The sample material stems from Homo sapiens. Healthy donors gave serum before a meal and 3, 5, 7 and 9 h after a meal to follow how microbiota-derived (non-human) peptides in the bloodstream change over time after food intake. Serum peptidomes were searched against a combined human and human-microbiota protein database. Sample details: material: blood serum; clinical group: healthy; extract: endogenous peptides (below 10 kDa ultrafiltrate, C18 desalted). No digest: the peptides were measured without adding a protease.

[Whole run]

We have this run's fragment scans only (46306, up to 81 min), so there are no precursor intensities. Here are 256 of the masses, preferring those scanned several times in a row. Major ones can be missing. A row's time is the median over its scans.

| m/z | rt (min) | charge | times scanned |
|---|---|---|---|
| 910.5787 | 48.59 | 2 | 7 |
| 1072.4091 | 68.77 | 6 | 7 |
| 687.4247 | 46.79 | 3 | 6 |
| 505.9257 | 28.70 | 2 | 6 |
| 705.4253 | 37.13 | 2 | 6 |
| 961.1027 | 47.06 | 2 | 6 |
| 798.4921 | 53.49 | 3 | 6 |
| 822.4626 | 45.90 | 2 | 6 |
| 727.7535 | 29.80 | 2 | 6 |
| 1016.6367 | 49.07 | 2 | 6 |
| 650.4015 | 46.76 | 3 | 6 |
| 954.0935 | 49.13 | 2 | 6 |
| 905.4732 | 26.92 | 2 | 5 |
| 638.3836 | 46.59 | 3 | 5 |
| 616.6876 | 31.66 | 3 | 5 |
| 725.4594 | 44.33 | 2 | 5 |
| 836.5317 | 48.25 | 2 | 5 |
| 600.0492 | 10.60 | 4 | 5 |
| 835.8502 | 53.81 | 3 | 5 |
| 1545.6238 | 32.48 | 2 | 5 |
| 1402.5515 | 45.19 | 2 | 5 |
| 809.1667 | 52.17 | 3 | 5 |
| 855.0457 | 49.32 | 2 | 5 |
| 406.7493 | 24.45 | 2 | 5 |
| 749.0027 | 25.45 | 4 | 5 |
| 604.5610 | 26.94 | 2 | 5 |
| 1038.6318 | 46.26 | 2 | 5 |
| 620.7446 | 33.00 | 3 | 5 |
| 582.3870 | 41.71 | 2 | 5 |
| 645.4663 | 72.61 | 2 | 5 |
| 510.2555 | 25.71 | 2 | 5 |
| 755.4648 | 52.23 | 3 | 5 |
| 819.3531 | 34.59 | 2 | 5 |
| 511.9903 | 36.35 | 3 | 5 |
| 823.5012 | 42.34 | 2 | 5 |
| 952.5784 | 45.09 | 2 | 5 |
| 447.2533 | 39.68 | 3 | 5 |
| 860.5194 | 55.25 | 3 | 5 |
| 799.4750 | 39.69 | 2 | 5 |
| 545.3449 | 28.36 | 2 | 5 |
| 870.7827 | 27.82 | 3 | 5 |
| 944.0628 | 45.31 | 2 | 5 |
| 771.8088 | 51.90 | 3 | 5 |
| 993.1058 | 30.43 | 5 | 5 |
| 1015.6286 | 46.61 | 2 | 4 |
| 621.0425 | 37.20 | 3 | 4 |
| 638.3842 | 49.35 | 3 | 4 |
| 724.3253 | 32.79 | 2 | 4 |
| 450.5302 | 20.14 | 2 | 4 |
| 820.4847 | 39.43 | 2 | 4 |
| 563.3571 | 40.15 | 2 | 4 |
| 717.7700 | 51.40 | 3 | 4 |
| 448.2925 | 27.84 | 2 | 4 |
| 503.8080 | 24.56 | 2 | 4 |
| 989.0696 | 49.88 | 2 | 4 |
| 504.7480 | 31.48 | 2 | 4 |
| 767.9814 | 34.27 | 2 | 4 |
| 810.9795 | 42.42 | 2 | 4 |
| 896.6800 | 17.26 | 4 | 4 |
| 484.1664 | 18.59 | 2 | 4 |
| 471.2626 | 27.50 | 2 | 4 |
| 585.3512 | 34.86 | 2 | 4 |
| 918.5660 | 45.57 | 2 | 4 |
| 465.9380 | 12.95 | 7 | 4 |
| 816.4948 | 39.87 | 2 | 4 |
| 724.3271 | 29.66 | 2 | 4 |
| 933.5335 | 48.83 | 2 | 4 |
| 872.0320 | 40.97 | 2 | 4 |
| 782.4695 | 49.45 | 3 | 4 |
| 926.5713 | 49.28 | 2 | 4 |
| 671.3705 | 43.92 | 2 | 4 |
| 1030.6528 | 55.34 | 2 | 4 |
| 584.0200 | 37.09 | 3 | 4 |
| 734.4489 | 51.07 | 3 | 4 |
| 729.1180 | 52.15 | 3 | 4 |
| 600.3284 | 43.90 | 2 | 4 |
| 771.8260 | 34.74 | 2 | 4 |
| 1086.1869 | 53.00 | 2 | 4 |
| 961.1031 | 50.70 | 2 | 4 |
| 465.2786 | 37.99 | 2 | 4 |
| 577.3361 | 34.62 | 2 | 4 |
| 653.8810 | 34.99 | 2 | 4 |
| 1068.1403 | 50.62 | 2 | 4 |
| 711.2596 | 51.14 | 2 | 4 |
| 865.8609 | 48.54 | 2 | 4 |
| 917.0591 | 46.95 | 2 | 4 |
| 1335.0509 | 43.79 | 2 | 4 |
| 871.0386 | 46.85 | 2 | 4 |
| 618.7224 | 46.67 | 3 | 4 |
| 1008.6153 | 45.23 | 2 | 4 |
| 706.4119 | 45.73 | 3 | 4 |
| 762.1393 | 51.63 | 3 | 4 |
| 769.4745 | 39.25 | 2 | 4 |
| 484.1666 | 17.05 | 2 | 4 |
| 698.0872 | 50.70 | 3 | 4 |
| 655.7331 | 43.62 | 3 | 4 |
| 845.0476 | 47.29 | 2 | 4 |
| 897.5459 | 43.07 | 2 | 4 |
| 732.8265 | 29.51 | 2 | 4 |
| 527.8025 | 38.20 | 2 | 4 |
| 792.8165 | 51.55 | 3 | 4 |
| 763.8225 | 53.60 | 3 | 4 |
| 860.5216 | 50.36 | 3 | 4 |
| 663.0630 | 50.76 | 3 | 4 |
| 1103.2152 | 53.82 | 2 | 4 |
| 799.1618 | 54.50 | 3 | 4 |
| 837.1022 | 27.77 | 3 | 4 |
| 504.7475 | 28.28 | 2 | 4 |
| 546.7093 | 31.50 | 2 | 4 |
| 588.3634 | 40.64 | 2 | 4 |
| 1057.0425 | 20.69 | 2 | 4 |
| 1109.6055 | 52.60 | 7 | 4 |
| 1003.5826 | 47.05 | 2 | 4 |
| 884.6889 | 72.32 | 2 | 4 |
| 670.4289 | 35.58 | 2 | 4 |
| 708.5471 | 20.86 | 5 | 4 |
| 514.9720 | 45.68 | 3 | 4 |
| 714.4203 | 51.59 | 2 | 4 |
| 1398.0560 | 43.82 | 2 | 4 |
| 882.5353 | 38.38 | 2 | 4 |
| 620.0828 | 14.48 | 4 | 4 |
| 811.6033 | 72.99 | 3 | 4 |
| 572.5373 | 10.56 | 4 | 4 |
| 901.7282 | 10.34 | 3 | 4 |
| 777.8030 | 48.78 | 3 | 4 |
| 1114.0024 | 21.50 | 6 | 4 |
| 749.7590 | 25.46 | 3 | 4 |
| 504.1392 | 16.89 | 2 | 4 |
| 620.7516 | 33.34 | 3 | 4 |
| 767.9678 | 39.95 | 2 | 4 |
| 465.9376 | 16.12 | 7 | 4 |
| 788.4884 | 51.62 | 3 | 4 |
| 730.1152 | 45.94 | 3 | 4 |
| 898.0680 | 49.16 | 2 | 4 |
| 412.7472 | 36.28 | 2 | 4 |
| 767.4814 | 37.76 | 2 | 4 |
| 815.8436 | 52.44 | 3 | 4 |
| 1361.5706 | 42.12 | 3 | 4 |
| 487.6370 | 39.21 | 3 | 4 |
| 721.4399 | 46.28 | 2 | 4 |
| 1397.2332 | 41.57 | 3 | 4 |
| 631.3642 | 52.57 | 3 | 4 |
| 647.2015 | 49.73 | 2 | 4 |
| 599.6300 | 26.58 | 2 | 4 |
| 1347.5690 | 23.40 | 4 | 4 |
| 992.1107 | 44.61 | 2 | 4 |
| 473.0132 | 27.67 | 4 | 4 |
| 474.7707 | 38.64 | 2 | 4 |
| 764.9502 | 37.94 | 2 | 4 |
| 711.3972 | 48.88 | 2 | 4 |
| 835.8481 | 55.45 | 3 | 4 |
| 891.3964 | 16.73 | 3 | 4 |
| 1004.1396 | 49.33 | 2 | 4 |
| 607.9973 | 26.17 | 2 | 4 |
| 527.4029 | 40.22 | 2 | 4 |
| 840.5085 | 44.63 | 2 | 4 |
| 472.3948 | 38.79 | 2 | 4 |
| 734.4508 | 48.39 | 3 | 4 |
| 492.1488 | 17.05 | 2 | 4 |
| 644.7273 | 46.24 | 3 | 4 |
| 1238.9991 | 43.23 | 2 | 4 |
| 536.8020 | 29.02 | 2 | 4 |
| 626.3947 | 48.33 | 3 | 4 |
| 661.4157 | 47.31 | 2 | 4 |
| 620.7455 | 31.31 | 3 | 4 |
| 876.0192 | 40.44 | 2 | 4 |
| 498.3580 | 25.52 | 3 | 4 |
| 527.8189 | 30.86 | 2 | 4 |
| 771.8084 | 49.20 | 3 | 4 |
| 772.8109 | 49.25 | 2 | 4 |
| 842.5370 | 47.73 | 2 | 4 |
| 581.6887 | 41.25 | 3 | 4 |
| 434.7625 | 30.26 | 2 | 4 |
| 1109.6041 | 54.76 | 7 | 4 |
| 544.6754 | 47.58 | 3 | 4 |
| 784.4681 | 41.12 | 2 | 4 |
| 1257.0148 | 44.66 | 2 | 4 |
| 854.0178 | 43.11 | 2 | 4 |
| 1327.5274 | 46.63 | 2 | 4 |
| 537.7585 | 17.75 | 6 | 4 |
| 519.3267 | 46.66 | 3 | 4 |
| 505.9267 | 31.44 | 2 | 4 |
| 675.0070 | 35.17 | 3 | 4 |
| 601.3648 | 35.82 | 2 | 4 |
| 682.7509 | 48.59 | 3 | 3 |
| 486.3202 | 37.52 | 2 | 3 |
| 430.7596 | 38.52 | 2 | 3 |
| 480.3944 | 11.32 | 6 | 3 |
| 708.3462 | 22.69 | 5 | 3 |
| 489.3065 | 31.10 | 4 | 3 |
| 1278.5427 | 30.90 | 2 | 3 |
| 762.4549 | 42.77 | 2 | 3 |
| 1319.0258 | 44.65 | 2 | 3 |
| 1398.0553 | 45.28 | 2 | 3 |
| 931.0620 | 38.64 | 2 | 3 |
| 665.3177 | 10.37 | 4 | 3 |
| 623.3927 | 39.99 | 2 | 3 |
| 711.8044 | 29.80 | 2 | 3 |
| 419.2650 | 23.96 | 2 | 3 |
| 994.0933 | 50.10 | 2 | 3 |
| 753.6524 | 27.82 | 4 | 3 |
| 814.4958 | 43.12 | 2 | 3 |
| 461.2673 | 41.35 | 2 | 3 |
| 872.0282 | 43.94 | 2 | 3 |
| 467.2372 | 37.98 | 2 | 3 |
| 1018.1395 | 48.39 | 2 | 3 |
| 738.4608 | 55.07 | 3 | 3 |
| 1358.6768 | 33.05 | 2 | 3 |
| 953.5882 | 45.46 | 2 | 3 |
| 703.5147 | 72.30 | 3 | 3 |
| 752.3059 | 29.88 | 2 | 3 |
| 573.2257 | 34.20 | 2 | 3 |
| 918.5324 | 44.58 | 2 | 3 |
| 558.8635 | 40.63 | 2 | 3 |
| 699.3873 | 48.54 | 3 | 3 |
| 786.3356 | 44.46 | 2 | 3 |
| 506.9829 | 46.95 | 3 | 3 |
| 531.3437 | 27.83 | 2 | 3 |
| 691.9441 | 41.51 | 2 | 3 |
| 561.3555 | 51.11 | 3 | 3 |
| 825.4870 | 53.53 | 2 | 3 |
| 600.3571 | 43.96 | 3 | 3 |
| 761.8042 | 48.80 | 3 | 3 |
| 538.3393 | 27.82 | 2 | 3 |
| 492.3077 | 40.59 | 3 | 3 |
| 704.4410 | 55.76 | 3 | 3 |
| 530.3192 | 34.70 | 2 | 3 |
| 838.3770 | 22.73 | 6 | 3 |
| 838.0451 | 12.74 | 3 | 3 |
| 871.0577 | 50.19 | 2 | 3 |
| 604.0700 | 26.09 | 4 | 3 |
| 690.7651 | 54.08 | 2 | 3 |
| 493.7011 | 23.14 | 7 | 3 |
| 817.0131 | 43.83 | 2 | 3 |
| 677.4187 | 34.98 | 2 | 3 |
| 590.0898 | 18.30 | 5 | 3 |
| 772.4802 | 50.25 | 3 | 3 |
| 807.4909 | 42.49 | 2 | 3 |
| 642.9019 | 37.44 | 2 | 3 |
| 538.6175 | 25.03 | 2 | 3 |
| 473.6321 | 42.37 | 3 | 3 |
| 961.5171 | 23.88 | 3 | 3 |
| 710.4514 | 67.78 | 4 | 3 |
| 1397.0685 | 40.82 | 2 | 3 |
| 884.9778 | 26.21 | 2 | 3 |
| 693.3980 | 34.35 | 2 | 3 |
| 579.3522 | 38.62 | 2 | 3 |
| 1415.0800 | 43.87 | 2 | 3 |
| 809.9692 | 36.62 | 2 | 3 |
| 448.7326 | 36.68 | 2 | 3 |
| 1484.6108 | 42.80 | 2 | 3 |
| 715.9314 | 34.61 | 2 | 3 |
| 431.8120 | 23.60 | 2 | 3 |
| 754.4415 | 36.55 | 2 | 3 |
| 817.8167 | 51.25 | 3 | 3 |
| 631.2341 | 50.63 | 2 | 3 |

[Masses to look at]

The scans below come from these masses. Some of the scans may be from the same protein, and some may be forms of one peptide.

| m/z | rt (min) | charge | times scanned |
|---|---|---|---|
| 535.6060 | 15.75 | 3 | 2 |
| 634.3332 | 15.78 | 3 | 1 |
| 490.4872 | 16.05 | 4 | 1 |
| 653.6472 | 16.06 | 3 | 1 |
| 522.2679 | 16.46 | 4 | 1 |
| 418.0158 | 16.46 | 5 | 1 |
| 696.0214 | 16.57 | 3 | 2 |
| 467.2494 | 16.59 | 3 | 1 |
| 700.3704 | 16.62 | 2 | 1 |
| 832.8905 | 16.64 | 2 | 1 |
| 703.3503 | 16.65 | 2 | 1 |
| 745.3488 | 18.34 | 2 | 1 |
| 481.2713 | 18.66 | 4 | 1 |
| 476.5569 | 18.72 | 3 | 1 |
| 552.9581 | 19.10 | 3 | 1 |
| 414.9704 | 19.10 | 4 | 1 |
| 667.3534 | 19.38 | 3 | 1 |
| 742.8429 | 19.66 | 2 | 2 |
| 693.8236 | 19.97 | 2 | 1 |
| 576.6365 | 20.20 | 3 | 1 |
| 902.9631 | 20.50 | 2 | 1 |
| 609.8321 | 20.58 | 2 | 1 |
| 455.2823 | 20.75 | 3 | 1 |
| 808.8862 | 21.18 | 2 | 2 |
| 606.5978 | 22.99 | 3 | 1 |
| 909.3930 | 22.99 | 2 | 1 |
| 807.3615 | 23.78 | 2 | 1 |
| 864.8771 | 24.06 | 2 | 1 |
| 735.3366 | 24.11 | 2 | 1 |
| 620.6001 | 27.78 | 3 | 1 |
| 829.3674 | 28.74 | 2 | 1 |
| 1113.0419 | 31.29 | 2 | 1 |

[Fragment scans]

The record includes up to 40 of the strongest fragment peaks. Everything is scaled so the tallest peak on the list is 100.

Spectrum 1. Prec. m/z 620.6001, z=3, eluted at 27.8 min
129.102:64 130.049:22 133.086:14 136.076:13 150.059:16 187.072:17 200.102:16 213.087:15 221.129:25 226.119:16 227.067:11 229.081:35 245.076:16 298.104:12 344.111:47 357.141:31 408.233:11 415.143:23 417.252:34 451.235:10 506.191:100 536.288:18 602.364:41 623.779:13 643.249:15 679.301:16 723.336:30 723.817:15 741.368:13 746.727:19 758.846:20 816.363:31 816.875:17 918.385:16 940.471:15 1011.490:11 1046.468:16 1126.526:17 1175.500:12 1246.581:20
Top hit: [Acetyl]-GEDAAQAEKFQHPGSDM - very strong
Source protein: Caveolae-associated protein 2 (CAVIN2, O95810)
Peak identities:
| m/z | ion |
|---|---|
| 150.059 | y1 |
| 187.072 | int DA |
| 200.102 | int AQ |
| 227.067 | int ED-H2O |
| 229.081 | b2 |
| 245.076 | int ED |
| 344.111 | b3 |
| 357.141 | int PGSD |
| 415.143 | b4 |
| 506.191 | y5 |
| 623.779 | y11²⁺ |
| 643.249 | y6 |
| 679.301 | y12-NH3²⁺ |
| 723.336 | y13²⁺ |
| 758.846 | y14²⁺ |
| 816.363 | y15²⁺ |
| 816.875 | y15²⁺ isotope |
| 918.385 | y8 |
| 1046.468 | y9 |
| 1175.500 | y10 |
| 1246.581 | y11 |

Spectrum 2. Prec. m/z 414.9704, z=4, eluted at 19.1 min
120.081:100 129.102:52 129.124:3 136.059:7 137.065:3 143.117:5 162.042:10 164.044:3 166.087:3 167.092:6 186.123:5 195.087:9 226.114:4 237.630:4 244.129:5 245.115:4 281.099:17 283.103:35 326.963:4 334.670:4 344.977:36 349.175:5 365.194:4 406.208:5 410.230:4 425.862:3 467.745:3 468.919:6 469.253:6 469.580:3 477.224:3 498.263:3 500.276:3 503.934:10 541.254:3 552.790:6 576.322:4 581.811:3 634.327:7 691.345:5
Top hit: FGGKYGIDKDKVDKS - very strong
Source protein: Src substrate cortactin (CTTN, Q14247)
Peak identities:
| m/z | ion |
|---|---|
| 120.081 | imm(F) |
| 166.087 | y3-H2O²⁺ |
| 349.175 | y3 |
| 406.208 | int GGKY |
| 410.230 | y7²⁺ |
| 467.745 | y8²⁺ |
| 503.934 | y14³⁺ |
| 541.254 | b10²⁺ |
| 552.790 | y10²⁺ |
| 576.322 | y5 |
| 634.327 | y11²⁺ |
| 691.345 | y6 |

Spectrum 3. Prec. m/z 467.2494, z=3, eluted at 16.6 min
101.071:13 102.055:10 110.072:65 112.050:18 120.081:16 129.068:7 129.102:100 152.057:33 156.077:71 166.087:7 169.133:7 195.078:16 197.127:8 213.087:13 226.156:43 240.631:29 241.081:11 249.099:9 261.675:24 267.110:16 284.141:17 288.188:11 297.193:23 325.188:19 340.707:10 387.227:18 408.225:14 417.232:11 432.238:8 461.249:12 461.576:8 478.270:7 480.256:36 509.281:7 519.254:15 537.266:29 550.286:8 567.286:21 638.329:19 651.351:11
Top hit: [Gln->pyro-Glu]-QEPKAPKASPVQH - very strong
Source protein: Capping protein-inhibiting regulator of actin dynamics (CRACD, Q6ZU35)
Peak identities:
| m/z | ion |
|---|---|
| 101.071 | imm(Q) |
| 102.055 | imm(E) |
| 110.072 | imm(H) |
| 156.077 | y1 |
| 169.133 | int PV-CO |
| 197.127 | int PV |
| 213.087 | a2 |
| 226.156 | int PK |
| 240.631 | y4²⁺ |
| 241.081 | b2 |
| 267.110 | y2-NH3 |
| 284.141 | y2 |
| 297.193 | int PKA |
| 325.188 | int PVQ |
| 387.227 | y11³⁺ |
| 408.225 | b8-H2O²⁺ |
| 417.232 | b8²⁺ |
| 432.238 | y8²⁺ |
| 461.249 | p-H2O³⁺ |
| 461.576 | p-NH3³⁺ |
| 480.256 | y4 |
| 509.281 | b10²⁺ |
| 519.254 | b5-H2O |
| 537.266 | b5 |
| 550.286 | b11-NH3²⁺ |
| 567.286 | y5 |
| 638.329 | y6 |

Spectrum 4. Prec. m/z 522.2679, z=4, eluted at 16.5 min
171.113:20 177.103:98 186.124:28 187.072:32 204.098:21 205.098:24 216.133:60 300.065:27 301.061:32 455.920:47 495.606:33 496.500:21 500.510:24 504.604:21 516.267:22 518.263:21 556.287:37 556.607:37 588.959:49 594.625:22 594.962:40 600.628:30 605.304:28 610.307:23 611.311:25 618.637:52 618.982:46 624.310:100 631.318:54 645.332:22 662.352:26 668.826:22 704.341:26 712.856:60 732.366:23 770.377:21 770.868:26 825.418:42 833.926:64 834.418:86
Top hit: SKGFGGKYGVQKDRMDKNA - strong
Source protein: Src substrate cortactin (CTTN, Q14247)
Peak identities:
| m/z | ion |
|---|---|
| 177.103 | int GF-CO |
| 186.124 | int KG |
| 187.072 | y2-NH3 |
| 204.098 | y2 |
| 205.098 | int GF |
| 216.133 | b2 |
| 500.510 | y18⁴⁺ |
| 516.267 | b6-H2O |
| 518.263 | y13³⁺ |
| 556.287 | y15³⁺ |
| 605.304 | y16³⁺ |
| 624.310 | y17³⁺ |
| 631.318 | y11²⁺ |
| 645.332 | b7-NH3 |
| 662.352 | b7 |
| 704.341 | y12-NH3²⁺ |
| 712.856 | y12²⁺ |
| 825.418 | b8 |
| 833.926 | y15²⁺ |
| 834.418 | y15²⁺ isotope |

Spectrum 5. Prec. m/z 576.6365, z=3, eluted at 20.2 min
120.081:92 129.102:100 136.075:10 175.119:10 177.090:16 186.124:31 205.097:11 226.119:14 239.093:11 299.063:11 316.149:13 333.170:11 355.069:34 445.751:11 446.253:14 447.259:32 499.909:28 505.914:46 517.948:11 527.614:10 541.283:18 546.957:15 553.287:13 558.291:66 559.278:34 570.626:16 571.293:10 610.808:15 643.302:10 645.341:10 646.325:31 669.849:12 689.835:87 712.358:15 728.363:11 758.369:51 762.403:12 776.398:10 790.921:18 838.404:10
Against scan 2, this peptide measures about 71.04 Da heavier. Moved by the same mass, divided by the ion's charge: scan 2's y7²⁺ to 445.751 (y8²⁺ here), y11²⁺ to 669.849 (y12²⁺ here), y14³⁺ to 527.614 (y15³⁺ here).
Top hit: FGGKYGIDKDKVDKSA - very strong
Source protein: Src substrate cortactin (CTTN, Q14247)
Peak identities:
| m/z | ion |
|---|---|
| 120.081 | imm(F) |
| 136.075 | imm(Y) |
| 177.090 | y2 |
| 205.097 | b2 |
| 445.751 | y8²⁺ |
| 527.614 | y15³⁺ |
| 541.283 | b10²⁺ |
| 553.287 | b5 |
| 570.626 | p-H2O³⁺ |
| 646.325 | b12-NH3²⁺ |
| 669.849 | y12²⁺ |
| 712.358 | b13²⁺ |
| 762.403 | y7 |
| 776.398 | b14²⁺ |
| 790.921 | y15²⁺ |
| 838.404 | b8 |

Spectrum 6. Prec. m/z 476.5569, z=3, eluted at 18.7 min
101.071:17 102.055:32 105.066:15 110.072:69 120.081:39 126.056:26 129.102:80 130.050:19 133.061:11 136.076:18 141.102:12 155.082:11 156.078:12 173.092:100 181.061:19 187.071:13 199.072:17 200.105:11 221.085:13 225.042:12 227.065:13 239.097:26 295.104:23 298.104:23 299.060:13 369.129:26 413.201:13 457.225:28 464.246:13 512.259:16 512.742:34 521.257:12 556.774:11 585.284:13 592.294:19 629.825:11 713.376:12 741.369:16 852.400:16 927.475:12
Top hit: EDAAQAEKFQHPG - very strong
Source protein: Caveolae-associated protein 2 (CAVIN2, O95810)
Peak identities:
| m/z | ion |
|---|---|
| 101.071 | imm(Q) |
| 102.055 | a1 |
| 110.072 | imm(H) |
| 120.081 | imm(F) |
| 155.082 | y2-H2O |
| 173.092 | y2 |
| 187.071 | int DA |
| 200.105 | int AQ |
| 227.065 | b2-H2O |
| 298.104 | b3-H2O |
| 457.225 | y8²⁺ |
| 512.259 | y9-H2O²⁺ |
| 512.742 | y9-NH3²⁺ |
| 521.257 | y9²⁺ |
| 556.774 | y10²⁺ |
| 585.284 | y5 |
| 592.294 | y11²⁺ |
| 713.376 | y6 |

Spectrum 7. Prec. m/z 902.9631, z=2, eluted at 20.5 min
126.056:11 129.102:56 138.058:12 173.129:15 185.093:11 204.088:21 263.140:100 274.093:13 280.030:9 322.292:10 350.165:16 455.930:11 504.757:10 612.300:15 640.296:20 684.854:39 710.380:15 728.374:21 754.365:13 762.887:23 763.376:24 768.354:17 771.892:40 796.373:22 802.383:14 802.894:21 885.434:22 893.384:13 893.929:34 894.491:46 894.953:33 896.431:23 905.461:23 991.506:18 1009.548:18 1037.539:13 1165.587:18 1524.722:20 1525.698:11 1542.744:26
Top hit: SLTSNHQKISSGKSSPF - very strong
Source protein: Caveolae-associated protein 2 (CAVIN2, O95810)
Peak identities:
| m/z | ion |
|---|---|
| 173.129 | a2 |
| 185.093 | int SP |
| 263.140 | y2 |
| 350.165 | y3 |
| 612.300 | b12-NH3²⁺ |
| 640.296 | b6 |
| 684.854 | b13²⁺ |
| 728.374 | b14²⁺ |
| 762.887 | b15-H2O²⁺ |
| 763.376 | b15-NH3²⁺ |
| 768.354 | b7 |
| 771.892 | b15²⁺ |
| 796.373 | y8 |
| 802.894 | y15²⁺ |
| 893.929 | p-H2O²⁺ |
| 896.431 | b8 |
| 991.506 | b9-H2O |
| 1009.548 | b9 |
| 1037.539 | y10 |
| 1165.587 | y11 |
| 1524.722 | b15-H2O |
| 1525.698 | b15-NH3 |
| 1542.744 | b15 |

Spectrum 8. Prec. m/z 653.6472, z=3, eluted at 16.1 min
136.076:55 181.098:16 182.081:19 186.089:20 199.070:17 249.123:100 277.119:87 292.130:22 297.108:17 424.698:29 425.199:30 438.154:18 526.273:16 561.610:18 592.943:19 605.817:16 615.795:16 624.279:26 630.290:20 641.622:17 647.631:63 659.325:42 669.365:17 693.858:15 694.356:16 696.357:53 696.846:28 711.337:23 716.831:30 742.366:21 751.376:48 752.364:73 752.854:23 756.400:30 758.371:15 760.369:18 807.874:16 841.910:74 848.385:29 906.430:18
Top hit: FEYQGKTEKHASQKDY - very strong
Source protein: Src substrate cortactin (CTTN, Q14247)
Peak identities:
| m/z | ion |
|---|---|
| 136.076 | imm(Y) |
| 182.081 | y1 |
| 186.089 | int QG |
| 249.123 | a2 |
| 277.119 | b2 |
| 292.130 | int YQ |
| 297.108 | y2 |
| 424.698 | y7²⁺ |
| 425.199 | y3 |
| 561.610 | y14³⁺ |
| 615.795 | b10-H2O²⁺ |
| 659.325 | y11-NH3²⁺ |
| 696.357 | y12²⁺ |
| 711.337 | y6 |
| 751.376 | y13-H2O²⁺ |
| 760.369 | y13²⁺ |
| 841.910 | y14²⁺ |
| 848.385 | y7 |
| 906.430 | y15²⁺ |

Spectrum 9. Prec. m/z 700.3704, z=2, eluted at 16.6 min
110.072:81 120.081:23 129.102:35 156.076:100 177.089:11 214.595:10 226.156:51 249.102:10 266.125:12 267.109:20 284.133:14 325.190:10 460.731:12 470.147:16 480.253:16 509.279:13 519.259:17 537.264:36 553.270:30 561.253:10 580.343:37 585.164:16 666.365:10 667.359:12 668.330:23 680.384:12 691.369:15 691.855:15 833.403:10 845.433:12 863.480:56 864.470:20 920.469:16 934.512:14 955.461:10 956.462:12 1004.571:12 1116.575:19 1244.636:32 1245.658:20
The same neutral mass as scan 3, in a different charge state and at about the same time. The peaks in common include that scan's b5, b10²⁺, y1, y2 and y4.
Top hit: [Gln->pyro-Glu]-QEPKAPKASPVQH - very strong
Source protein: Capping protein-inhibiting regulator of actin dynamics (CRACD, Q6ZU35)
Peak identities:
| m/z | ion |
|---|---|
| 110.072 | imm(H) |
| 156.076 | y1 |
| 226.156 | int PK |
| 266.125 | y2-H2O |
| 267.109 | y2-NH3 |
| 284.133 | y2 |
| 325.190 | int PVQ |
| 460.731 | b9²⁺ |
| 480.253 | y4 |
| 509.279 | b10²⁺ |
| 519.259 | b5-H2O |
| 537.264 | b5 |
| 580.343 | y11²⁺ |
| 691.369 | p-H2O²⁺ |
| 691.855 | p-NH3²⁺ |
| 845.433 | y8-H2O |
| 863.480 | y8 |
| 864.470 | y8 isotope |
| 920.469 | b9 |
| 934.512 | y9 |
| 1116.575 | b11 |
| 1244.636 | b12 |
| 1245.658 | b12 isotope |

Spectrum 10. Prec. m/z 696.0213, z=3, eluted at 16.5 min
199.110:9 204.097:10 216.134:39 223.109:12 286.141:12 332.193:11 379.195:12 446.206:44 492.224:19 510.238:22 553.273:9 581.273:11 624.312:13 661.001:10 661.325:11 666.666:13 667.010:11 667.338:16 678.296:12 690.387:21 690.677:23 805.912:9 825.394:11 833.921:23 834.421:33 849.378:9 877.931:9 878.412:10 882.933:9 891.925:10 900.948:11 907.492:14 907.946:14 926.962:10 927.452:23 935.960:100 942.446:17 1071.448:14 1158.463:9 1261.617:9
The same neutral mass as scan 4, at another charge and at about the same time. The peaks in common include that scan's b2, y2, y15²⁺ and y17³⁺.
Top hit: SKGFGGKYGVQKDRMDKNA - strong
Source protein: Src substrate cortactin (CTTN, Q14247)
Peak identities:
| m/z | ion |
|---|---|
| 199.110 | b2-NH3 |
| 204.097 | y2 |
| 216.134 | b2 |
| 332.193 | y3 |
| 553.273 | y9²⁺ |
| 624.312 | y17³⁺ |
| 667.010 | y18³⁺ |
| 667.338 | y18³⁺ isotope |
| 833.921 | y15²⁺ |
| 834.421 | y15²⁺ isotope |
| 849.378 | y7 |
| 877.931 | b16²⁺ |
| 926.962 | y17-H2O²⁺ |
| 927.452 | y17-NH3²⁺ |
| 935.960 | y17²⁺ |
| 1261.617 | y11 |

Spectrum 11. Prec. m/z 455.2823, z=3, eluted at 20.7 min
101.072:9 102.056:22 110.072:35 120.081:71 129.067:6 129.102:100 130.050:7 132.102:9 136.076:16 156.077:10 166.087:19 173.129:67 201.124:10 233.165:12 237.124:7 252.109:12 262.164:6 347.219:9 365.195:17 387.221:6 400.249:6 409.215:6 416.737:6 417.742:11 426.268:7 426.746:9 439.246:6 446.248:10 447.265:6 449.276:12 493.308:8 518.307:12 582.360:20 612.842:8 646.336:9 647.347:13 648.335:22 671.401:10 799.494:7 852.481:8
Top hit: SLKKVDSLKKAF - very strong
Source protein: Caveolae-associated protein 2 (CAVIN2, O95810)
Peak identities:
| m/z | ion |
|---|---|
| 120.081 | imm(F) |
| 166.087 | y1 |
| 173.129 | a2 |
| 201.124 | b2 |
| 237.124 | y2 |
| 347.219 | y6²⁺ |
| 426.268 | y11³⁺ |
| 449.276 | p-H2O³⁺ |
| 493.308 | y4 |
| 518.307 | y9²⁺ |
| 582.360 | y10²⁺ |
| 671.401 | b6 |

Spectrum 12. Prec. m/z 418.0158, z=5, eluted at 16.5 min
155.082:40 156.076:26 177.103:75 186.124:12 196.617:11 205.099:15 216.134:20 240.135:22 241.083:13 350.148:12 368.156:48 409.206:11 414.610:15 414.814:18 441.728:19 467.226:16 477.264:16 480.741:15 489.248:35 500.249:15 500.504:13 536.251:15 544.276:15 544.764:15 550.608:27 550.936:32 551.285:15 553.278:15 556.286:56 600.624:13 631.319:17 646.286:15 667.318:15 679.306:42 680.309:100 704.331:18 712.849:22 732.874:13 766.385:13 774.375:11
Same neutral mass as scan 4, in a different charge state and at about the same time. Shared peaks include scan 4's b2, y11²⁺, y12²⁺ and y15³⁺.
Top hit: SKGFGGKYGVQKDRMDKNA - strong
Source protein: Src substrate cortactin (CTTN, Q14247)
Peak identities:
| m/z | ion |
|---|---|
| 216.134 | b2 |
| 414.610 | p-NH3⁵⁺ |
| 414.814 | p-NH3⁵⁺ isotope |
| 441.728 | b9²⁺ |
| 480.741 | y8-NH3²⁺ |
| 489.248 | y8²⁺ |
| 544.276 | y9-H2O²⁺ |
| 544.764 | y9-NH3²⁺ |
| 553.278 | y9²⁺ |
| 556.286 | y15³⁺ |
| 631.319 | y11²⁺ |
| 704.331 | y12-NH3²⁺ |
| 712.849 | y12²⁺ |

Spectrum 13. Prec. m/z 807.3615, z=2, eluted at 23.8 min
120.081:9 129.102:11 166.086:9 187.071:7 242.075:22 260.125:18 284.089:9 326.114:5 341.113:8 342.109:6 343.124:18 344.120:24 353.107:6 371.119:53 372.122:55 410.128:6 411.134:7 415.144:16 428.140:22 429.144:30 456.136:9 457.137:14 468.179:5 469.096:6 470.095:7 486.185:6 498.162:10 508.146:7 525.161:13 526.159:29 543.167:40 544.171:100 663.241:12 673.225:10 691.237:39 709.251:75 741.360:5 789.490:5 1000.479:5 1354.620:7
Against scan 1, this peptide measures about 246.07 Da lighter. The peaks in common include scan 1's b3 and b4. Moved by the same mass: that scan's y5 to 260.125 (y3 here).
Top hit: [Acetyl]-GEDAAQAEKFQHPGS - strong
Source protein: Caveolae-associated protein 2 (CAVIN2, O95810)
Peak identities:
| m/z | ion |
|---|---|
| 120.081 | imm(F) |
| 260.125 | y3 |
| 344.120 | b3 |
| 415.144 | b4 |
| 468.179 | b5-H2O |
| 486.185 | b5 |
| 1000.479 | y9 |
| 1354.620 | b12 |

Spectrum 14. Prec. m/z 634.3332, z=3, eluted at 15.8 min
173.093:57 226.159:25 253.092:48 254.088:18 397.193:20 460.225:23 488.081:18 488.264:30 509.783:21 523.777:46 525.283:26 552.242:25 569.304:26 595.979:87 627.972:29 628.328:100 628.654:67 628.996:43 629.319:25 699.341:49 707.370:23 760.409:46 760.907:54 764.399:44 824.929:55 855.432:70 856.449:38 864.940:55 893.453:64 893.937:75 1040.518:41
Top hit: GRKGPGPGGPGGAGVARGGAGGGP - strong
Source protein: Neurogranin (NRGN, Q92686)
Peak identities:
| m/z | ion |
|---|---|
| 173.093 | y2 |
| 488.264 | b12²⁺ |
| 523.777 | b13²⁺ |
| 569.304 | y15²⁺ |
| 628.328 | y8 |
| 628.654 | p-NH3³⁺ |
| 628.996 | p-NH3³⁺ isotope |
| 699.341 | y9 |
| 707.370 | b8 |
| 764.399 | b9 |
| 855.432 | y11 |
| 856.449 | b22-NH3²⁺ |
| 864.940 | b22²⁺ |
| 893.453 | b23²⁺ |
| 1040.518 | y14 |

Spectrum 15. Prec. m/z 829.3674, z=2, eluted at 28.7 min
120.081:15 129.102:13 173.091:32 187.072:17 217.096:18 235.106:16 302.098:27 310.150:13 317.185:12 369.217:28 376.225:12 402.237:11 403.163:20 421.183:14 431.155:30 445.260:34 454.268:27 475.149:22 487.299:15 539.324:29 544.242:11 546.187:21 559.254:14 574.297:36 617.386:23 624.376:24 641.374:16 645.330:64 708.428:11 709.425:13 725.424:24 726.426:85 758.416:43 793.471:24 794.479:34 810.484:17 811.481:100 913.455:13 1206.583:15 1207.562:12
Top hit: [Acetyl]-MGEDAAQAEKFQHPG - strong
Source protein: Caveolae-associated protein 2 (CAVIN2, O95810)
Peak identities:
| m/z | ion |
|---|---|
| 120.081 | imm(F) |
| 173.091 | y2 |
| 310.150 | y3 |
| 421.183 | y4-NH3 |
| 475.149 | b4 |
| 546.187 | b5 |
| 913.455 | y8 |

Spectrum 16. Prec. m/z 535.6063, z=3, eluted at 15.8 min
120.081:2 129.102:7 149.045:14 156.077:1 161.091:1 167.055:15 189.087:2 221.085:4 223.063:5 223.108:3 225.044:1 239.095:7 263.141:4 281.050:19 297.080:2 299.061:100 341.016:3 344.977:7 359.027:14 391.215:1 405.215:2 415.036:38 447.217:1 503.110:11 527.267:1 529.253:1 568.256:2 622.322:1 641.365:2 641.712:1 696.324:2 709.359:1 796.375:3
Against scan 7, the neutral mass is about 200.11 Da lighter. The peaks in common include scan 7's y2 and y8. Shifted by that mass: scan 7's b8 to 696.324 (b6 here).
Top hit: TSNHQKISSGKSSPF - strong
Source protein: Caveolae-associated protein 2 (CAVIN2, O95810)
Peak identities:
| m/z | ion |
|---|---|
| 120.081 | imm(F) |
| 161.091 | a2 |
| 189.087 | b2 |
| 263.141 | y2 |
| 405.215 | b7²⁺ |
| 568.256 | b5 |
| 622.322 | y6 |
| 696.324 | b6 |
| 709.359 | y7 |
| 796.375 | y8 |

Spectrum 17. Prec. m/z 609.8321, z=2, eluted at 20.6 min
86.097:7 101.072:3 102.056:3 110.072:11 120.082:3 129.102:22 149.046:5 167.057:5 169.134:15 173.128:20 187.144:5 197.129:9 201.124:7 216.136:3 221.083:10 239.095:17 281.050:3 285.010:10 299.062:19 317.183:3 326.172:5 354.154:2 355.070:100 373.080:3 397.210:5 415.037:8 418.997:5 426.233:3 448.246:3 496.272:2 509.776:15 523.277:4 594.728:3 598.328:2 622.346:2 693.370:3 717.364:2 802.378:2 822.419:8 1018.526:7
Top hit: TVPVEAVTSKTS - strong
Source protein: Src substrate cortactin (CTTN, Q14247)
Peak identities:
| m/z | ion |
|---|---|
| 102.056 | imm(E) |
| 173.128 | a2 |
| 201.124 | b2 |
| 317.183 | y3-H2O |
| 509.776 | y10²⁺ |
| 523.277 | y5 |
| 622.346 | y6 |
| 693.370 | y7 |
| 822.419 | y8 |
| 1018.526 | y10 |

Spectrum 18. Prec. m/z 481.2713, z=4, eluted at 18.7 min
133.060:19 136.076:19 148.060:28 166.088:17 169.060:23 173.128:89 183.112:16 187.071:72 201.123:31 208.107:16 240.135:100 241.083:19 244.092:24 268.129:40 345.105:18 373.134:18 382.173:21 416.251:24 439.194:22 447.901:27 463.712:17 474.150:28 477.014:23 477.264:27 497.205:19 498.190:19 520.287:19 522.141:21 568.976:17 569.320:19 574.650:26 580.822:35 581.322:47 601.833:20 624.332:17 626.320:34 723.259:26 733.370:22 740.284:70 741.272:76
Top hit: SLKKAFSRQNIEKKMN - strong
Source protein: Caveolae-associated protein 2 (CAVIN2, O95810)
Peak identities:
| m/z | ion |
|---|---|
| 133.060 | y1 |
| 173.128 | a2 |
| 183.112 | b2-H2O |
| 201.123 | b2 |
| 477.014 | p-NH3⁴⁺ |
| 477.264 | p-NH3⁴⁺ isotope |
| 520.287 | y4 |
| 574.650 | y14³⁺ |
| 580.822 | b10²⁺ |
| 581.322 | b10²⁺ isotope |
| 624.332 | y10²⁺ |
| 733.370 | y12²⁺ |

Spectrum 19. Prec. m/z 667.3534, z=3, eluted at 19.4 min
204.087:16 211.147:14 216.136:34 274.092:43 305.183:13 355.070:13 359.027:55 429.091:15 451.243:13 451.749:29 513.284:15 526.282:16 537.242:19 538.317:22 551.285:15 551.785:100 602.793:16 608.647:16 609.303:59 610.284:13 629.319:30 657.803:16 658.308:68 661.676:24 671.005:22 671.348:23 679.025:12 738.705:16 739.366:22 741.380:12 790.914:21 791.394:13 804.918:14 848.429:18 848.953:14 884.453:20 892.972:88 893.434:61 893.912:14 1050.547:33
Top hit: SKGFGGKYGIDKDKVDKSA - weak
Source protein: Src substrate cortactin (CTTN, Q14247), if the peptide is right
Peak identities:
| m/z | ion |
|---|---|
| 216.136 | b2 |
| 305.183 | y3 |
| 551.285 | y10-NH3²⁺ |
| 661.676 | p-NH3³⁺ |
| 741.380 | b14²⁺ |
| 790.914 | b15²⁺ |
| 848.429 | b16²⁺ |
| 884.453 | y17-NH3²⁺ |
| 892.972 | y17²⁺ |

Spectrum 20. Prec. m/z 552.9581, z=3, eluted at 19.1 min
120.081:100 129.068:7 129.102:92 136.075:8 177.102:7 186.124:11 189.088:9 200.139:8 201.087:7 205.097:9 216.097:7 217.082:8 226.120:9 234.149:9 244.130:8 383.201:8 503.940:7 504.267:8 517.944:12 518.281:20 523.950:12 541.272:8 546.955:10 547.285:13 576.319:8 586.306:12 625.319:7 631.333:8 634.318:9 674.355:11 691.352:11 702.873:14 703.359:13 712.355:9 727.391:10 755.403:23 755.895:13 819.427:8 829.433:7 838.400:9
Same neutral mass as scan 2, at another charge and at about the same time. Recurring here: that scan's y5, y6 and y11²⁺.
Top hit: FGGKYGIDKDKVDKS - very strong
Source protein: Src substrate cortactin (CTTN, Q14247)
Peak identities:
| m/z | ion |
|---|---|
| 120.081 | imm(F) |
| 136.075 | imm(Y) |
| 177.102 | a2 |
| 186.124 | int GK |
| 205.097 | b2 |
| 234.149 | y2 |
| 244.130 | int DK |
| 541.272 | b10²⁺ |
| 546.955 | p-H2O³⁺ |
| 547.285 | p-NH3³⁺ |
| 576.319 | y5 |
| 625.319 | y11-H2O²⁺ |
| 634.318 | y11²⁺ |
| 674.355 | y6-NH3 |
| 691.352 | y6 |
| 703.359 | b13-H2O²⁺ |
| 712.355 | b13²⁺ |
| 755.403 | y14²⁺ |
| 755.895 | y14²⁺ isotope |
| 819.427 | y7 |
| 838.400 | b8 |

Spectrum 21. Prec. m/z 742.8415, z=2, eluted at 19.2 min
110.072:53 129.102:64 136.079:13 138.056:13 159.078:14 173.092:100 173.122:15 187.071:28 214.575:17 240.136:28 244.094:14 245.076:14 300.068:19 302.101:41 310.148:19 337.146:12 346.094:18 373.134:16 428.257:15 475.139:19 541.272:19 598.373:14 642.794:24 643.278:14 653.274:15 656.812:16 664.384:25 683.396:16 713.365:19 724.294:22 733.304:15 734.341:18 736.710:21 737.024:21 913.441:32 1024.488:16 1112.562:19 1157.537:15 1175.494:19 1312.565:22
Relative to scan 15, this peptide measures about 173.05 Da lighter. Recurring here: scan 15's y2, y3 and y8. Moved by the same mass: scan 15's b4 to 302.101 (b3 here), b5 to 373.134 (b4 here).
Top hit: GEDAAQAEKFQHPG - very strong
Source protein: Caveolae-associated protein 2 (CAVIN2, O95810)
Peak identities:
| m/z | ion |
|---|---|
| 110.072 | imm(H) |
| 159.078 | a2 |
| 173.092 | y2 |
| 187.071 | b2 |
| 245.076 | int ED |
| 302.101 | b3 |
| 310.148 | y3 |
| 373.134 | b4 |
| 643.278 | b7 |
| 656.812 | b12²⁺ |
| 713.365 | y6 |
| 734.341 | p-NH3²⁺ |
| 913.441 | y8 |
| 1024.488 | y9-NH3 |
| 1112.562 | y10 |
| 1157.537 | b11-H2O |
| 1175.494 | b11 |
| 1312.565 | b12 |

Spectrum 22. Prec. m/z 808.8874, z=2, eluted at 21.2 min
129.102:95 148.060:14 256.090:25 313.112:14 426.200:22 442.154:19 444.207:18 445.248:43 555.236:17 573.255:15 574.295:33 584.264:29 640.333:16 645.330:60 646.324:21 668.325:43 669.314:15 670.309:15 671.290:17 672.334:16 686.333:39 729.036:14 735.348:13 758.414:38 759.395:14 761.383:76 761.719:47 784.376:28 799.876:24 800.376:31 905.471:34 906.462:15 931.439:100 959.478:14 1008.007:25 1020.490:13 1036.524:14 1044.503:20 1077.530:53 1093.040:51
Top hit: EGKEELPDENKSLE - strong
Source protein: Caveolae-associated protein 2 (CAVIN2, O95810)
Peak identities:
| m/z | ion |
|---|---|
| 148.060 | y1 |
| 426.200 | b4-H2O |
| 444.207 | b4 |
| 555.236 | b5-H2O |
| 573.255 | b5 |
| 584.264 | int PDENK |
| 668.325 | b6-H2O |
| 669.314 | b6-NH3 |
| 670.309 | b12-NH3²⁺ |
| 671.290 | int PDENKS |
| 686.333 | b6 |
| 735.348 | b13²⁺ |
| 799.876 | p-H2O²⁺ |
| 800.376 | p-NH3²⁺ |
| 931.439 | y8 |
| 1044.503 | y9 |

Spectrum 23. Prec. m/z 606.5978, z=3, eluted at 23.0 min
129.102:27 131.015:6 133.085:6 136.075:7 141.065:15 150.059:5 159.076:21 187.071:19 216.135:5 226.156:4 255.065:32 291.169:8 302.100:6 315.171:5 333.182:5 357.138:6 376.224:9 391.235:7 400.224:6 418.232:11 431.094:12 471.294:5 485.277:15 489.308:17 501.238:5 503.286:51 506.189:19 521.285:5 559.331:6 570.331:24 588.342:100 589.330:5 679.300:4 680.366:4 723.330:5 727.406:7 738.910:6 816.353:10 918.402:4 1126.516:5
Relative to scan 1, the neutral mass is about 42.01 Da lighter. Shared peaks include scan 1's y1, y5, y8, y13²⁺ and y15²⁺. Moved by the same mass: that scan's b2 to 187.071, b3 to 302.100.
Top hit: GEDAAQAEKFQHPGSDM - strong
Source protein: Caveolae-associated protein 2 (CAVIN2, O95810)
Peak identities:
| m/z | ion |
|---|---|
| 150.059 | y1 |
| 159.076 | a2 |
| 187.071 | b2 |
| 302.100 | b3 |
| 506.189 | y5 |
| 679.300 | y12-NH3²⁺ |
| 723.330 | y13²⁺ |
| 816.353 | y15²⁺ |
| 918.402 | y8 |

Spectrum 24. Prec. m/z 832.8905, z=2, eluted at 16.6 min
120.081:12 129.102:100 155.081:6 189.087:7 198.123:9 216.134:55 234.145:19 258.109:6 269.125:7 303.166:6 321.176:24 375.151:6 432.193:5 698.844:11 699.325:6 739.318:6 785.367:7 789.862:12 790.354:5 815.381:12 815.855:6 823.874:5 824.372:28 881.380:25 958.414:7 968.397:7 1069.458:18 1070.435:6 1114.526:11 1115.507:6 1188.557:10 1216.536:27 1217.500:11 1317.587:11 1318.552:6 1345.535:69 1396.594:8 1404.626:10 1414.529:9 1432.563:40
Top hit: GPGGPGGAGVARGGAGGGPSGD - weak
Source protein: Neurogranin (NRGN, Q92686), if the peptide is right
Peak identities:
| m/z | ion |
|---|---|
| 155.081 | b2 |
| 269.125 | b4 |
| 375.151 | y4 |
| 824.372 | p-NH3²⁺ |
| 1114.526 | y14 |
Likely interfering peptide: STSYNRGDSTFESKS [z=2] - b2 189.087, y2 234.145, y3 321.176, y7 785.367, b8 881.380, b9 968.397, b10 1069.458, b11 1216.536

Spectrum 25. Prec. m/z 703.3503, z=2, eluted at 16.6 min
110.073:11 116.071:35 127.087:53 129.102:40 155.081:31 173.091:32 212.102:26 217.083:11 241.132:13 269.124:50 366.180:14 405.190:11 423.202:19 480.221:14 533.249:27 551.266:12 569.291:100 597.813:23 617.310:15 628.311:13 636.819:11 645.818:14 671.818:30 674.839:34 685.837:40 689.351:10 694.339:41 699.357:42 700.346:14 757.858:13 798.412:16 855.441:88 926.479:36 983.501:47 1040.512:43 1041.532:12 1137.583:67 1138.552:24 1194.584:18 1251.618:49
Against scan 14, this peptide measures about 495.29 Da lighter. The peaks in common include that scan's y2, y9, y11, y14 and y15²⁺. Shifted by that mass, divided by the ion's charge: scan 14's b22²⁺ to 617.310 (b17²⁺ here), b23²⁺ to 645.818 (b18²⁺ here).
Top hit: GPGGPGGAGVARGGAGGGP - very strong
Source protein: Neurogranin (NRGN, Q92686)
Peak identities:
| m/z | ion |
|---|---|
| 116.071 | y1 |
| 127.087 | a2 |
| 155.081 | b2 |
| 173.091 | y2 |
| 212.102 | b3 |
| 241.132 | a4 |
| 269.124 | b4 |
| 366.180 | b5 |
| 405.190 | b6-H2O |
| 423.202 | b6 |
| 480.221 | b7 |
| 533.249 | b8-H2O |
| 551.266 | b8 |
| 569.291 | y15²⁺ |
| 597.813 | y16²⁺ |
| 617.310 | b17²⁺ |
| 628.311 | y8 |
| 636.819 | b18-H2O²⁺ |
| 645.818 | b18²⁺ |
| 674.839 | y18²⁺ |
| 689.351 | b10-H2O |
| 694.339 | p-H2O²⁺ |
| 699.357 | y9 |
| 798.412 | y10 |
| 855.441 | y11 |
| 926.479 | y12 |
| 983.501 | y13 |
| 1040.512 | y14 |
| 1041.532 | y14 isotope |
| 1137.583 | y15 |
| 1194.584 | y16 |
| 1251.618 | y17 |

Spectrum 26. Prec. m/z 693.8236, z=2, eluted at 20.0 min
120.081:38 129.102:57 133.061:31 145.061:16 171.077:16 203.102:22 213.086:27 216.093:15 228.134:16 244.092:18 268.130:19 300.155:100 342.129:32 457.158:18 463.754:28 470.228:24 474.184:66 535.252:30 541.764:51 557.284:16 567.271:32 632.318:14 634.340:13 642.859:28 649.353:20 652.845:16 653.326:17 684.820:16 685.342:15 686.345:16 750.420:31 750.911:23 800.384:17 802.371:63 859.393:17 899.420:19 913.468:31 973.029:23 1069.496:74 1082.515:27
Top hit: GAVEGKEELPDEN - strong
Source protein: Caveolae-associated protein 2 (CAVIN2, O95810)
Peak identities:
| m/z | ion |
|---|---|
| 133.061 | y1 |
| 228.134 | b3 |
| 244.092 | y2-H2O |
| 300.155 | int AVE |
| 342.129 | int PDE |
| 457.158 | y4-NH3 |
| 474.184 | y4 |
| 653.326 | b7-H2O |
| 684.820 | p-H2O²⁺ |
| 800.384 | b8 |
| 913.468 | b9 |

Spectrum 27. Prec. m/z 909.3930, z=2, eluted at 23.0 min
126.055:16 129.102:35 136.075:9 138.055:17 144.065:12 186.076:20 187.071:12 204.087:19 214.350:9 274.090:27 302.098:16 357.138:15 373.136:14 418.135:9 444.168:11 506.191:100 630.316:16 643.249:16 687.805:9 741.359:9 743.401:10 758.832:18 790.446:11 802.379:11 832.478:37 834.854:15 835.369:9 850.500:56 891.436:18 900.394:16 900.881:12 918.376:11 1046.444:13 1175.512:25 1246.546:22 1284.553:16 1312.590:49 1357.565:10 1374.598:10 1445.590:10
The same neutral mass as scan 23, in a different charge state and at about the same time. The peaks in common include that scan's b2, b3 and y5.
Top hit: GEDAAQAEKFQHPGSDM - very strong
Source protein: Caveolae-associated protein 2 (CAVIN2, O95810)
Peak identities:
| m/z | ion |
|---|---|
| 187.071 | b2 |
| 302.098 | b3 |
| 357.138 | int PGSD |
| 373.136 | b4 |
| 444.168 | b5 |
| 506.191 | y5 |
| 643.249 | b7 |
| 687.805 | y12²⁺ |
| 758.832 | y14²⁺ |
| 834.854 | b16²⁺ |
| 835.369 | b16²⁺ isotope |
| 900.394 | b9 |
| 900.881 | p-NH3²⁺ |
| 918.376 | y8 |
| 1046.444 | y9 |
| 1175.512 | b11 |
| 1246.546 | y11 |
| 1312.590 | b12 |
| 1357.565 | y12-NH3 |
| 1374.598 | y12 |
| 1445.590 | y13 |

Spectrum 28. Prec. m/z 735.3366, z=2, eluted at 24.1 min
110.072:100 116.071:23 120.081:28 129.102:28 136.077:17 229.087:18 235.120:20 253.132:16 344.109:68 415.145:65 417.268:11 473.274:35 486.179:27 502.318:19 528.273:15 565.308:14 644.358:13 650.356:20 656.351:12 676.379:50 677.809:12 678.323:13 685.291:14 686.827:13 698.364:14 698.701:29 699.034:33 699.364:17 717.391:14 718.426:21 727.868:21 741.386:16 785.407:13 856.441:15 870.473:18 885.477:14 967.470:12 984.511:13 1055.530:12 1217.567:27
Relative to scan 13, this peptide measures about 144.05 Da lighter. The peaks in common include scan 13's b4 and b5. Shifted by that mass: scan 13's y3 to 116.071 (y1 here), y9 to 856.441 (y7 here).
Top hit: [Acetyl]-GEDAAQAEKFQHP - very strong
Source protein: Caveolae-associated protein 2 (CAVIN2, O95810)
Peak identities:
| m/z | ion |
|---|---|
| 110.072 | imm(H) |
| 116.071 | y1 |
| 120.081 | imm(F) |
| 229.087 | b2 |
| 235.120 | y2-H2O |
| 253.132 | y2 |
| 344.109 | b3 |
| 415.145 | b4 |
| 486.179 | b5 |
| 528.273 | y4 |
| 656.351 | y5 |
| 677.809 | b12²⁺ |
| 678.323 | b12²⁺ isotope |
| 685.291 | b7 |
| 785.407 | y6 |
| 856.441 | y7 |
| 967.470 | y8-NH3 |
| 984.511 | y8 |
| 1055.530 | y9 |
| 1217.567 | b11 |

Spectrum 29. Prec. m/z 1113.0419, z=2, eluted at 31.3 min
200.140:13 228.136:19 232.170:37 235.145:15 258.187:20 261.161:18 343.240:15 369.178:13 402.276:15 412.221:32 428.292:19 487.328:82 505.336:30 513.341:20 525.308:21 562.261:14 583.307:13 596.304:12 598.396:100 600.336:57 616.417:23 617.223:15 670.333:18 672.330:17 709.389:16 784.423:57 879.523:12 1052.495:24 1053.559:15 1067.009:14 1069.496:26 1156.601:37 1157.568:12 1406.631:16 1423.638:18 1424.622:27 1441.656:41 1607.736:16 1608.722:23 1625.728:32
Top hit: QEKPSSPSPMPSSTPSPSLNLG - weak
Source protein: Caveolae-associated protein 2 (CAVIN2, O95810), if the peptide is right
Peak identities:
| m/z | ion |
|---|---|
| 200.140 | int LN-CO |
| 228.136 | int LN |
| 369.178 | b3-NH3 |
| 412.221 | int PSLN |
| 525.308 | int PSLNL |
| 583.307 | y6-NH3 |
| 596.304 | int PSPSLN |
| 600.336 | y6 |
| 670.333 | y7-NH3 |
| 784.423 | y8 |
| 1052.495 | b10-NH3 |
| 1067.009 | b21-NH3²⁺ |
| 1069.496 | b10 |
| 1156.601 | y12 |
| 1423.638 | b14-H2O |
| 1424.622 | b14-NH3 |
| 1441.656 | b14 |
| 1607.736 | b16-H2O |
| 1608.722 | b16-NH3 |
| 1625.728 | b16 |

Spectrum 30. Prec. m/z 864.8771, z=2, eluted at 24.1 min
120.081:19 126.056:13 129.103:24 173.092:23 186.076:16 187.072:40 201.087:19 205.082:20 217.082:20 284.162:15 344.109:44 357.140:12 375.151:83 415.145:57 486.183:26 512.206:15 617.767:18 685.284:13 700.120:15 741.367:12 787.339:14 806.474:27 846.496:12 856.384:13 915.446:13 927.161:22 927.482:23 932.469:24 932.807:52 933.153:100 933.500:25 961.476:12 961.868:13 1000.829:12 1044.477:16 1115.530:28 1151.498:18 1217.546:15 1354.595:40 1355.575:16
Compared with scan 13, the neutral mass is about 115.03 Da heavier. The peaks in common include scan 13's b4, b5 and b12. Moved by the same mass: scan 13's y3 to 375.151 (y4 here), y9 to 1115.530 (y10 here).
Top hit: [Acetyl]-GEDAAQAEKFQHPGSD - very strong
Source protein: Caveolae-associated protein 2 (CAVIN2, O95810)
Peak identities:
| m/z | ion |
|---|---|
| 120.081 | imm(F) |
| 187.072 | int DA |
| 201.087 | a2 |
| 344.109 | b3 |
| 357.140 | y4-H2O |
| 375.151 | y4 |
| 415.145 | b4 |
| 486.183 | b5 |
| 512.206 | y5 |
| 685.284 | b7 |
| 787.339 | y7 |
| 915.446 | y8 |
| 1044.477 | y9 |
| 1115.530 | y10 |
| 1217.546 | b11 |
| 1354.595 | b12 |
| 1355.575 | b12 isotope |

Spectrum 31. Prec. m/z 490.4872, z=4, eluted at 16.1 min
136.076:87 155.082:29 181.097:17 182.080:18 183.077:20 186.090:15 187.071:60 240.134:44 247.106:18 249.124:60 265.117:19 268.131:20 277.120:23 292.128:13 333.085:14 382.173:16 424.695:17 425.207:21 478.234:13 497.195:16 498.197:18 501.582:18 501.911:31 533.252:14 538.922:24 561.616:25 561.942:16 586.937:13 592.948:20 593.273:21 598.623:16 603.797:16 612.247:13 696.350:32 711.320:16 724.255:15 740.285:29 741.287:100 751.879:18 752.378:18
The same neutral mass as scan 8, in a different charge state and at about the same time. Recurring here: that scan's b2, y1, y3, y6, y7²⁺, y12²⁺ and y14³⁺.
Top hit: FEYQGKTEKHASQKDY - strong
Source protein: Src substrate cortactin (CTTN, Q14247)
Peak identities:
| m/z | ion |
|---|---|
| 136.076 | imm(Y) |
| 182.080 | y1 |
| 249.124 | a2 |
| 268.131 | y4-H2O²⁺ |
| 277.120 | b2 |
| 424.695 | y7²⁺ |
| 425.207 | y3 |
| 561.616 | y14³⁺ |
| 561.942 | y14³⁺ isotope |
| 593.273 | b15³⁺ |
| 603.797 | y10²⁺ |
| 696.350 | y12²⁺ |
| 711.320 | y6 |
| 751.879 | y13-NH3²⁺ |
| 752.378 | y13-NH3²⁺ isotope |

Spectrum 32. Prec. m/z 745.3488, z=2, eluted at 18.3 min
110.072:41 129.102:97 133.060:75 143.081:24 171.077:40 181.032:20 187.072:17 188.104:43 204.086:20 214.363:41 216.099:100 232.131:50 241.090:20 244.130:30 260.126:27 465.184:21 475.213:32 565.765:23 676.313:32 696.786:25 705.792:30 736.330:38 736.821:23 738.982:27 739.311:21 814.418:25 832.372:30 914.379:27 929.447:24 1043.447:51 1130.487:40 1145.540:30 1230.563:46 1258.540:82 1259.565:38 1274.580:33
Top hit: NTEEAIRDNSQVN - very strong
Source protein: Caveolae-associated protein 2 (CAVIN2, O95810)
Peak identities:
| m/z | ion |
|---|---|
| 133.060 | y1 |
| 188.104 | a2 |
| 216.099 | b2 |
| 232.131 | y2 |
| 565.765 | b10²⁺ |
| 676.313 | y6 |
| 736.330 | p-H2O²⁺ |
| 736.821 | p-NH3²⁺ |
| 814.418 | b7 |
| 832.372 | y7 |
| 929.447 | b8 |
| 1043.447 | b9 |
| 1130.487 | b10 |
| 1145.540 | y10 |
| 1230.563 | a11 |
| 1258.540 | b11 |
| 1274.580 | y11 |

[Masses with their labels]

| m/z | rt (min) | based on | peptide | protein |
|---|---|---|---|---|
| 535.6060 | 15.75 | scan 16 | TSNHQKISSGKSSPF | CAVIN2 |
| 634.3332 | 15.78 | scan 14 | GRKGPGPGGPGGAGVARGGAGGGP | NRGN |
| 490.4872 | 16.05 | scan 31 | FEYQGKTEKHASQKDY | CTTN |
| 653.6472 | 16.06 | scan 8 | FEYQGKTEKHASQKDY | CTTN |
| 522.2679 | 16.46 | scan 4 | SKGFGGKYGVQKDRMDKNA | CTTN |
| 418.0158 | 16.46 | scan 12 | SKGFGGKYGVQKDRMDKNA | CTTN |
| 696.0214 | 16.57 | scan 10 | SKGFGGKYGVQKDRMDKNA | CTTN |
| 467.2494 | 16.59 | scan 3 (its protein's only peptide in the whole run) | [Gln->pyro-Glu]-QEPKAPKASPVQH | CRACD (rests on one peptide) |
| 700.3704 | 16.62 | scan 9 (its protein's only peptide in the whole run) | [Gln->pyro-Glu]-QEPKAPKASPVQH | CRACD (rests on one peptide) |
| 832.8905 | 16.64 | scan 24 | GPGGPGGAGVARGGAGGGPSGD (uncertain) | NRGN, if the peptide is right |
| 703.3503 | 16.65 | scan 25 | GPGGPGGAGVARGGAGGGP | NRGN |
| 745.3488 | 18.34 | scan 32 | NTEEAIRDNSQVN | CAVIN2 |
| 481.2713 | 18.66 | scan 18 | SLKKAFSRQNIEKKMN | CAVIN2 |
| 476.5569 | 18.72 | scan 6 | EDAAQAEKFQHPG | CAVIN2 |
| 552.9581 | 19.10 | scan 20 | FGGKYGIDKDKVDKS | CTTN |
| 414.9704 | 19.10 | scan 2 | FGGKYGIDKDKVDKS | CTTN |
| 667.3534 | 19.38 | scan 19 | SKGFGGKYGIDKDKVDKSA (uncertain) | CTTN, if the peptide is right |
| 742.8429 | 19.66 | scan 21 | GEDAAQAEKFQHPG | CAVIN2 |
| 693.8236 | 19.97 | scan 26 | GAVEGKEELPDEN | CAVIN2 |
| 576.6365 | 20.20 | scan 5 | FGGKYGIDKDKVDKSA | CTTN |
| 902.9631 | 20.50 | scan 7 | SLTSNHQKISSGKSSPF | CAVIN2 |
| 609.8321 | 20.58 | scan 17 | TVPVEAVTSKTS | CTTN |
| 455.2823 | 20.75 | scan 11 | SLKKVDSLKKAF | CAVIN2 |
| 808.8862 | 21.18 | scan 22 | EGKEELPDENKSLE | CAVIN2 |
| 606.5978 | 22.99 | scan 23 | GEDAAQAEKFQHPGSDM | CAVIN2 |
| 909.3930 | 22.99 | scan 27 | GEDAAQAEKFQHPGSDM | CAVIN2 |
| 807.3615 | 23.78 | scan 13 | [Acetyl]-GEDAAQAEKFQHPGS | CAVIN2 |
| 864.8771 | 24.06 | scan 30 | [Acetyl]-GEDAAQAEKFQHPGSD | CAVIN2 |
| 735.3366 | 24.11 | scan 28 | [Acetyl]-GEDAAQAEKFQHP | CAVIN2 |
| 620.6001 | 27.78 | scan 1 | [Acetyl]-GEDAAQAEKFQHPGSDM | CAVIN2 |
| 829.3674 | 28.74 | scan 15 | [Acetyl]-MGEDAAQAEKFQHPG | CAVIN2 |
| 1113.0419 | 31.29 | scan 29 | QEKPSSPSPMPSSTPSPSLNLG (uncertain) | CAVIN2, if the peptide is right |

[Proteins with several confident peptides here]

- Scans 1, 6, 7, 11, 13, 15, 16, 18, 21, 22, 23, 26, 27, 28, 30 and 32: 14 peptides of Caveolae-associated protein 2 (CAVIN2, O95810). These scans cover residues 1-18, 42-54, 178-194, 235-256 and 274-290 of its 425 residues. Scan 29 may belong here too.
- Scans 2, 4, 5, 8, 10, 12, 17, 20 and 31: 5 peptides of Src substrate cortactin (CTTN, Q14247). These scans cover residues 139-154, 195-210, 303-321 and 337-348 of its 550 residues. Scan 19 may belong here too.
- Scans 14 and 25: 2 peptides of Neurogranin (NRGN, Q92686). These scans cover residues 52-75 of its 78 residues. Scan 24 may belong here too.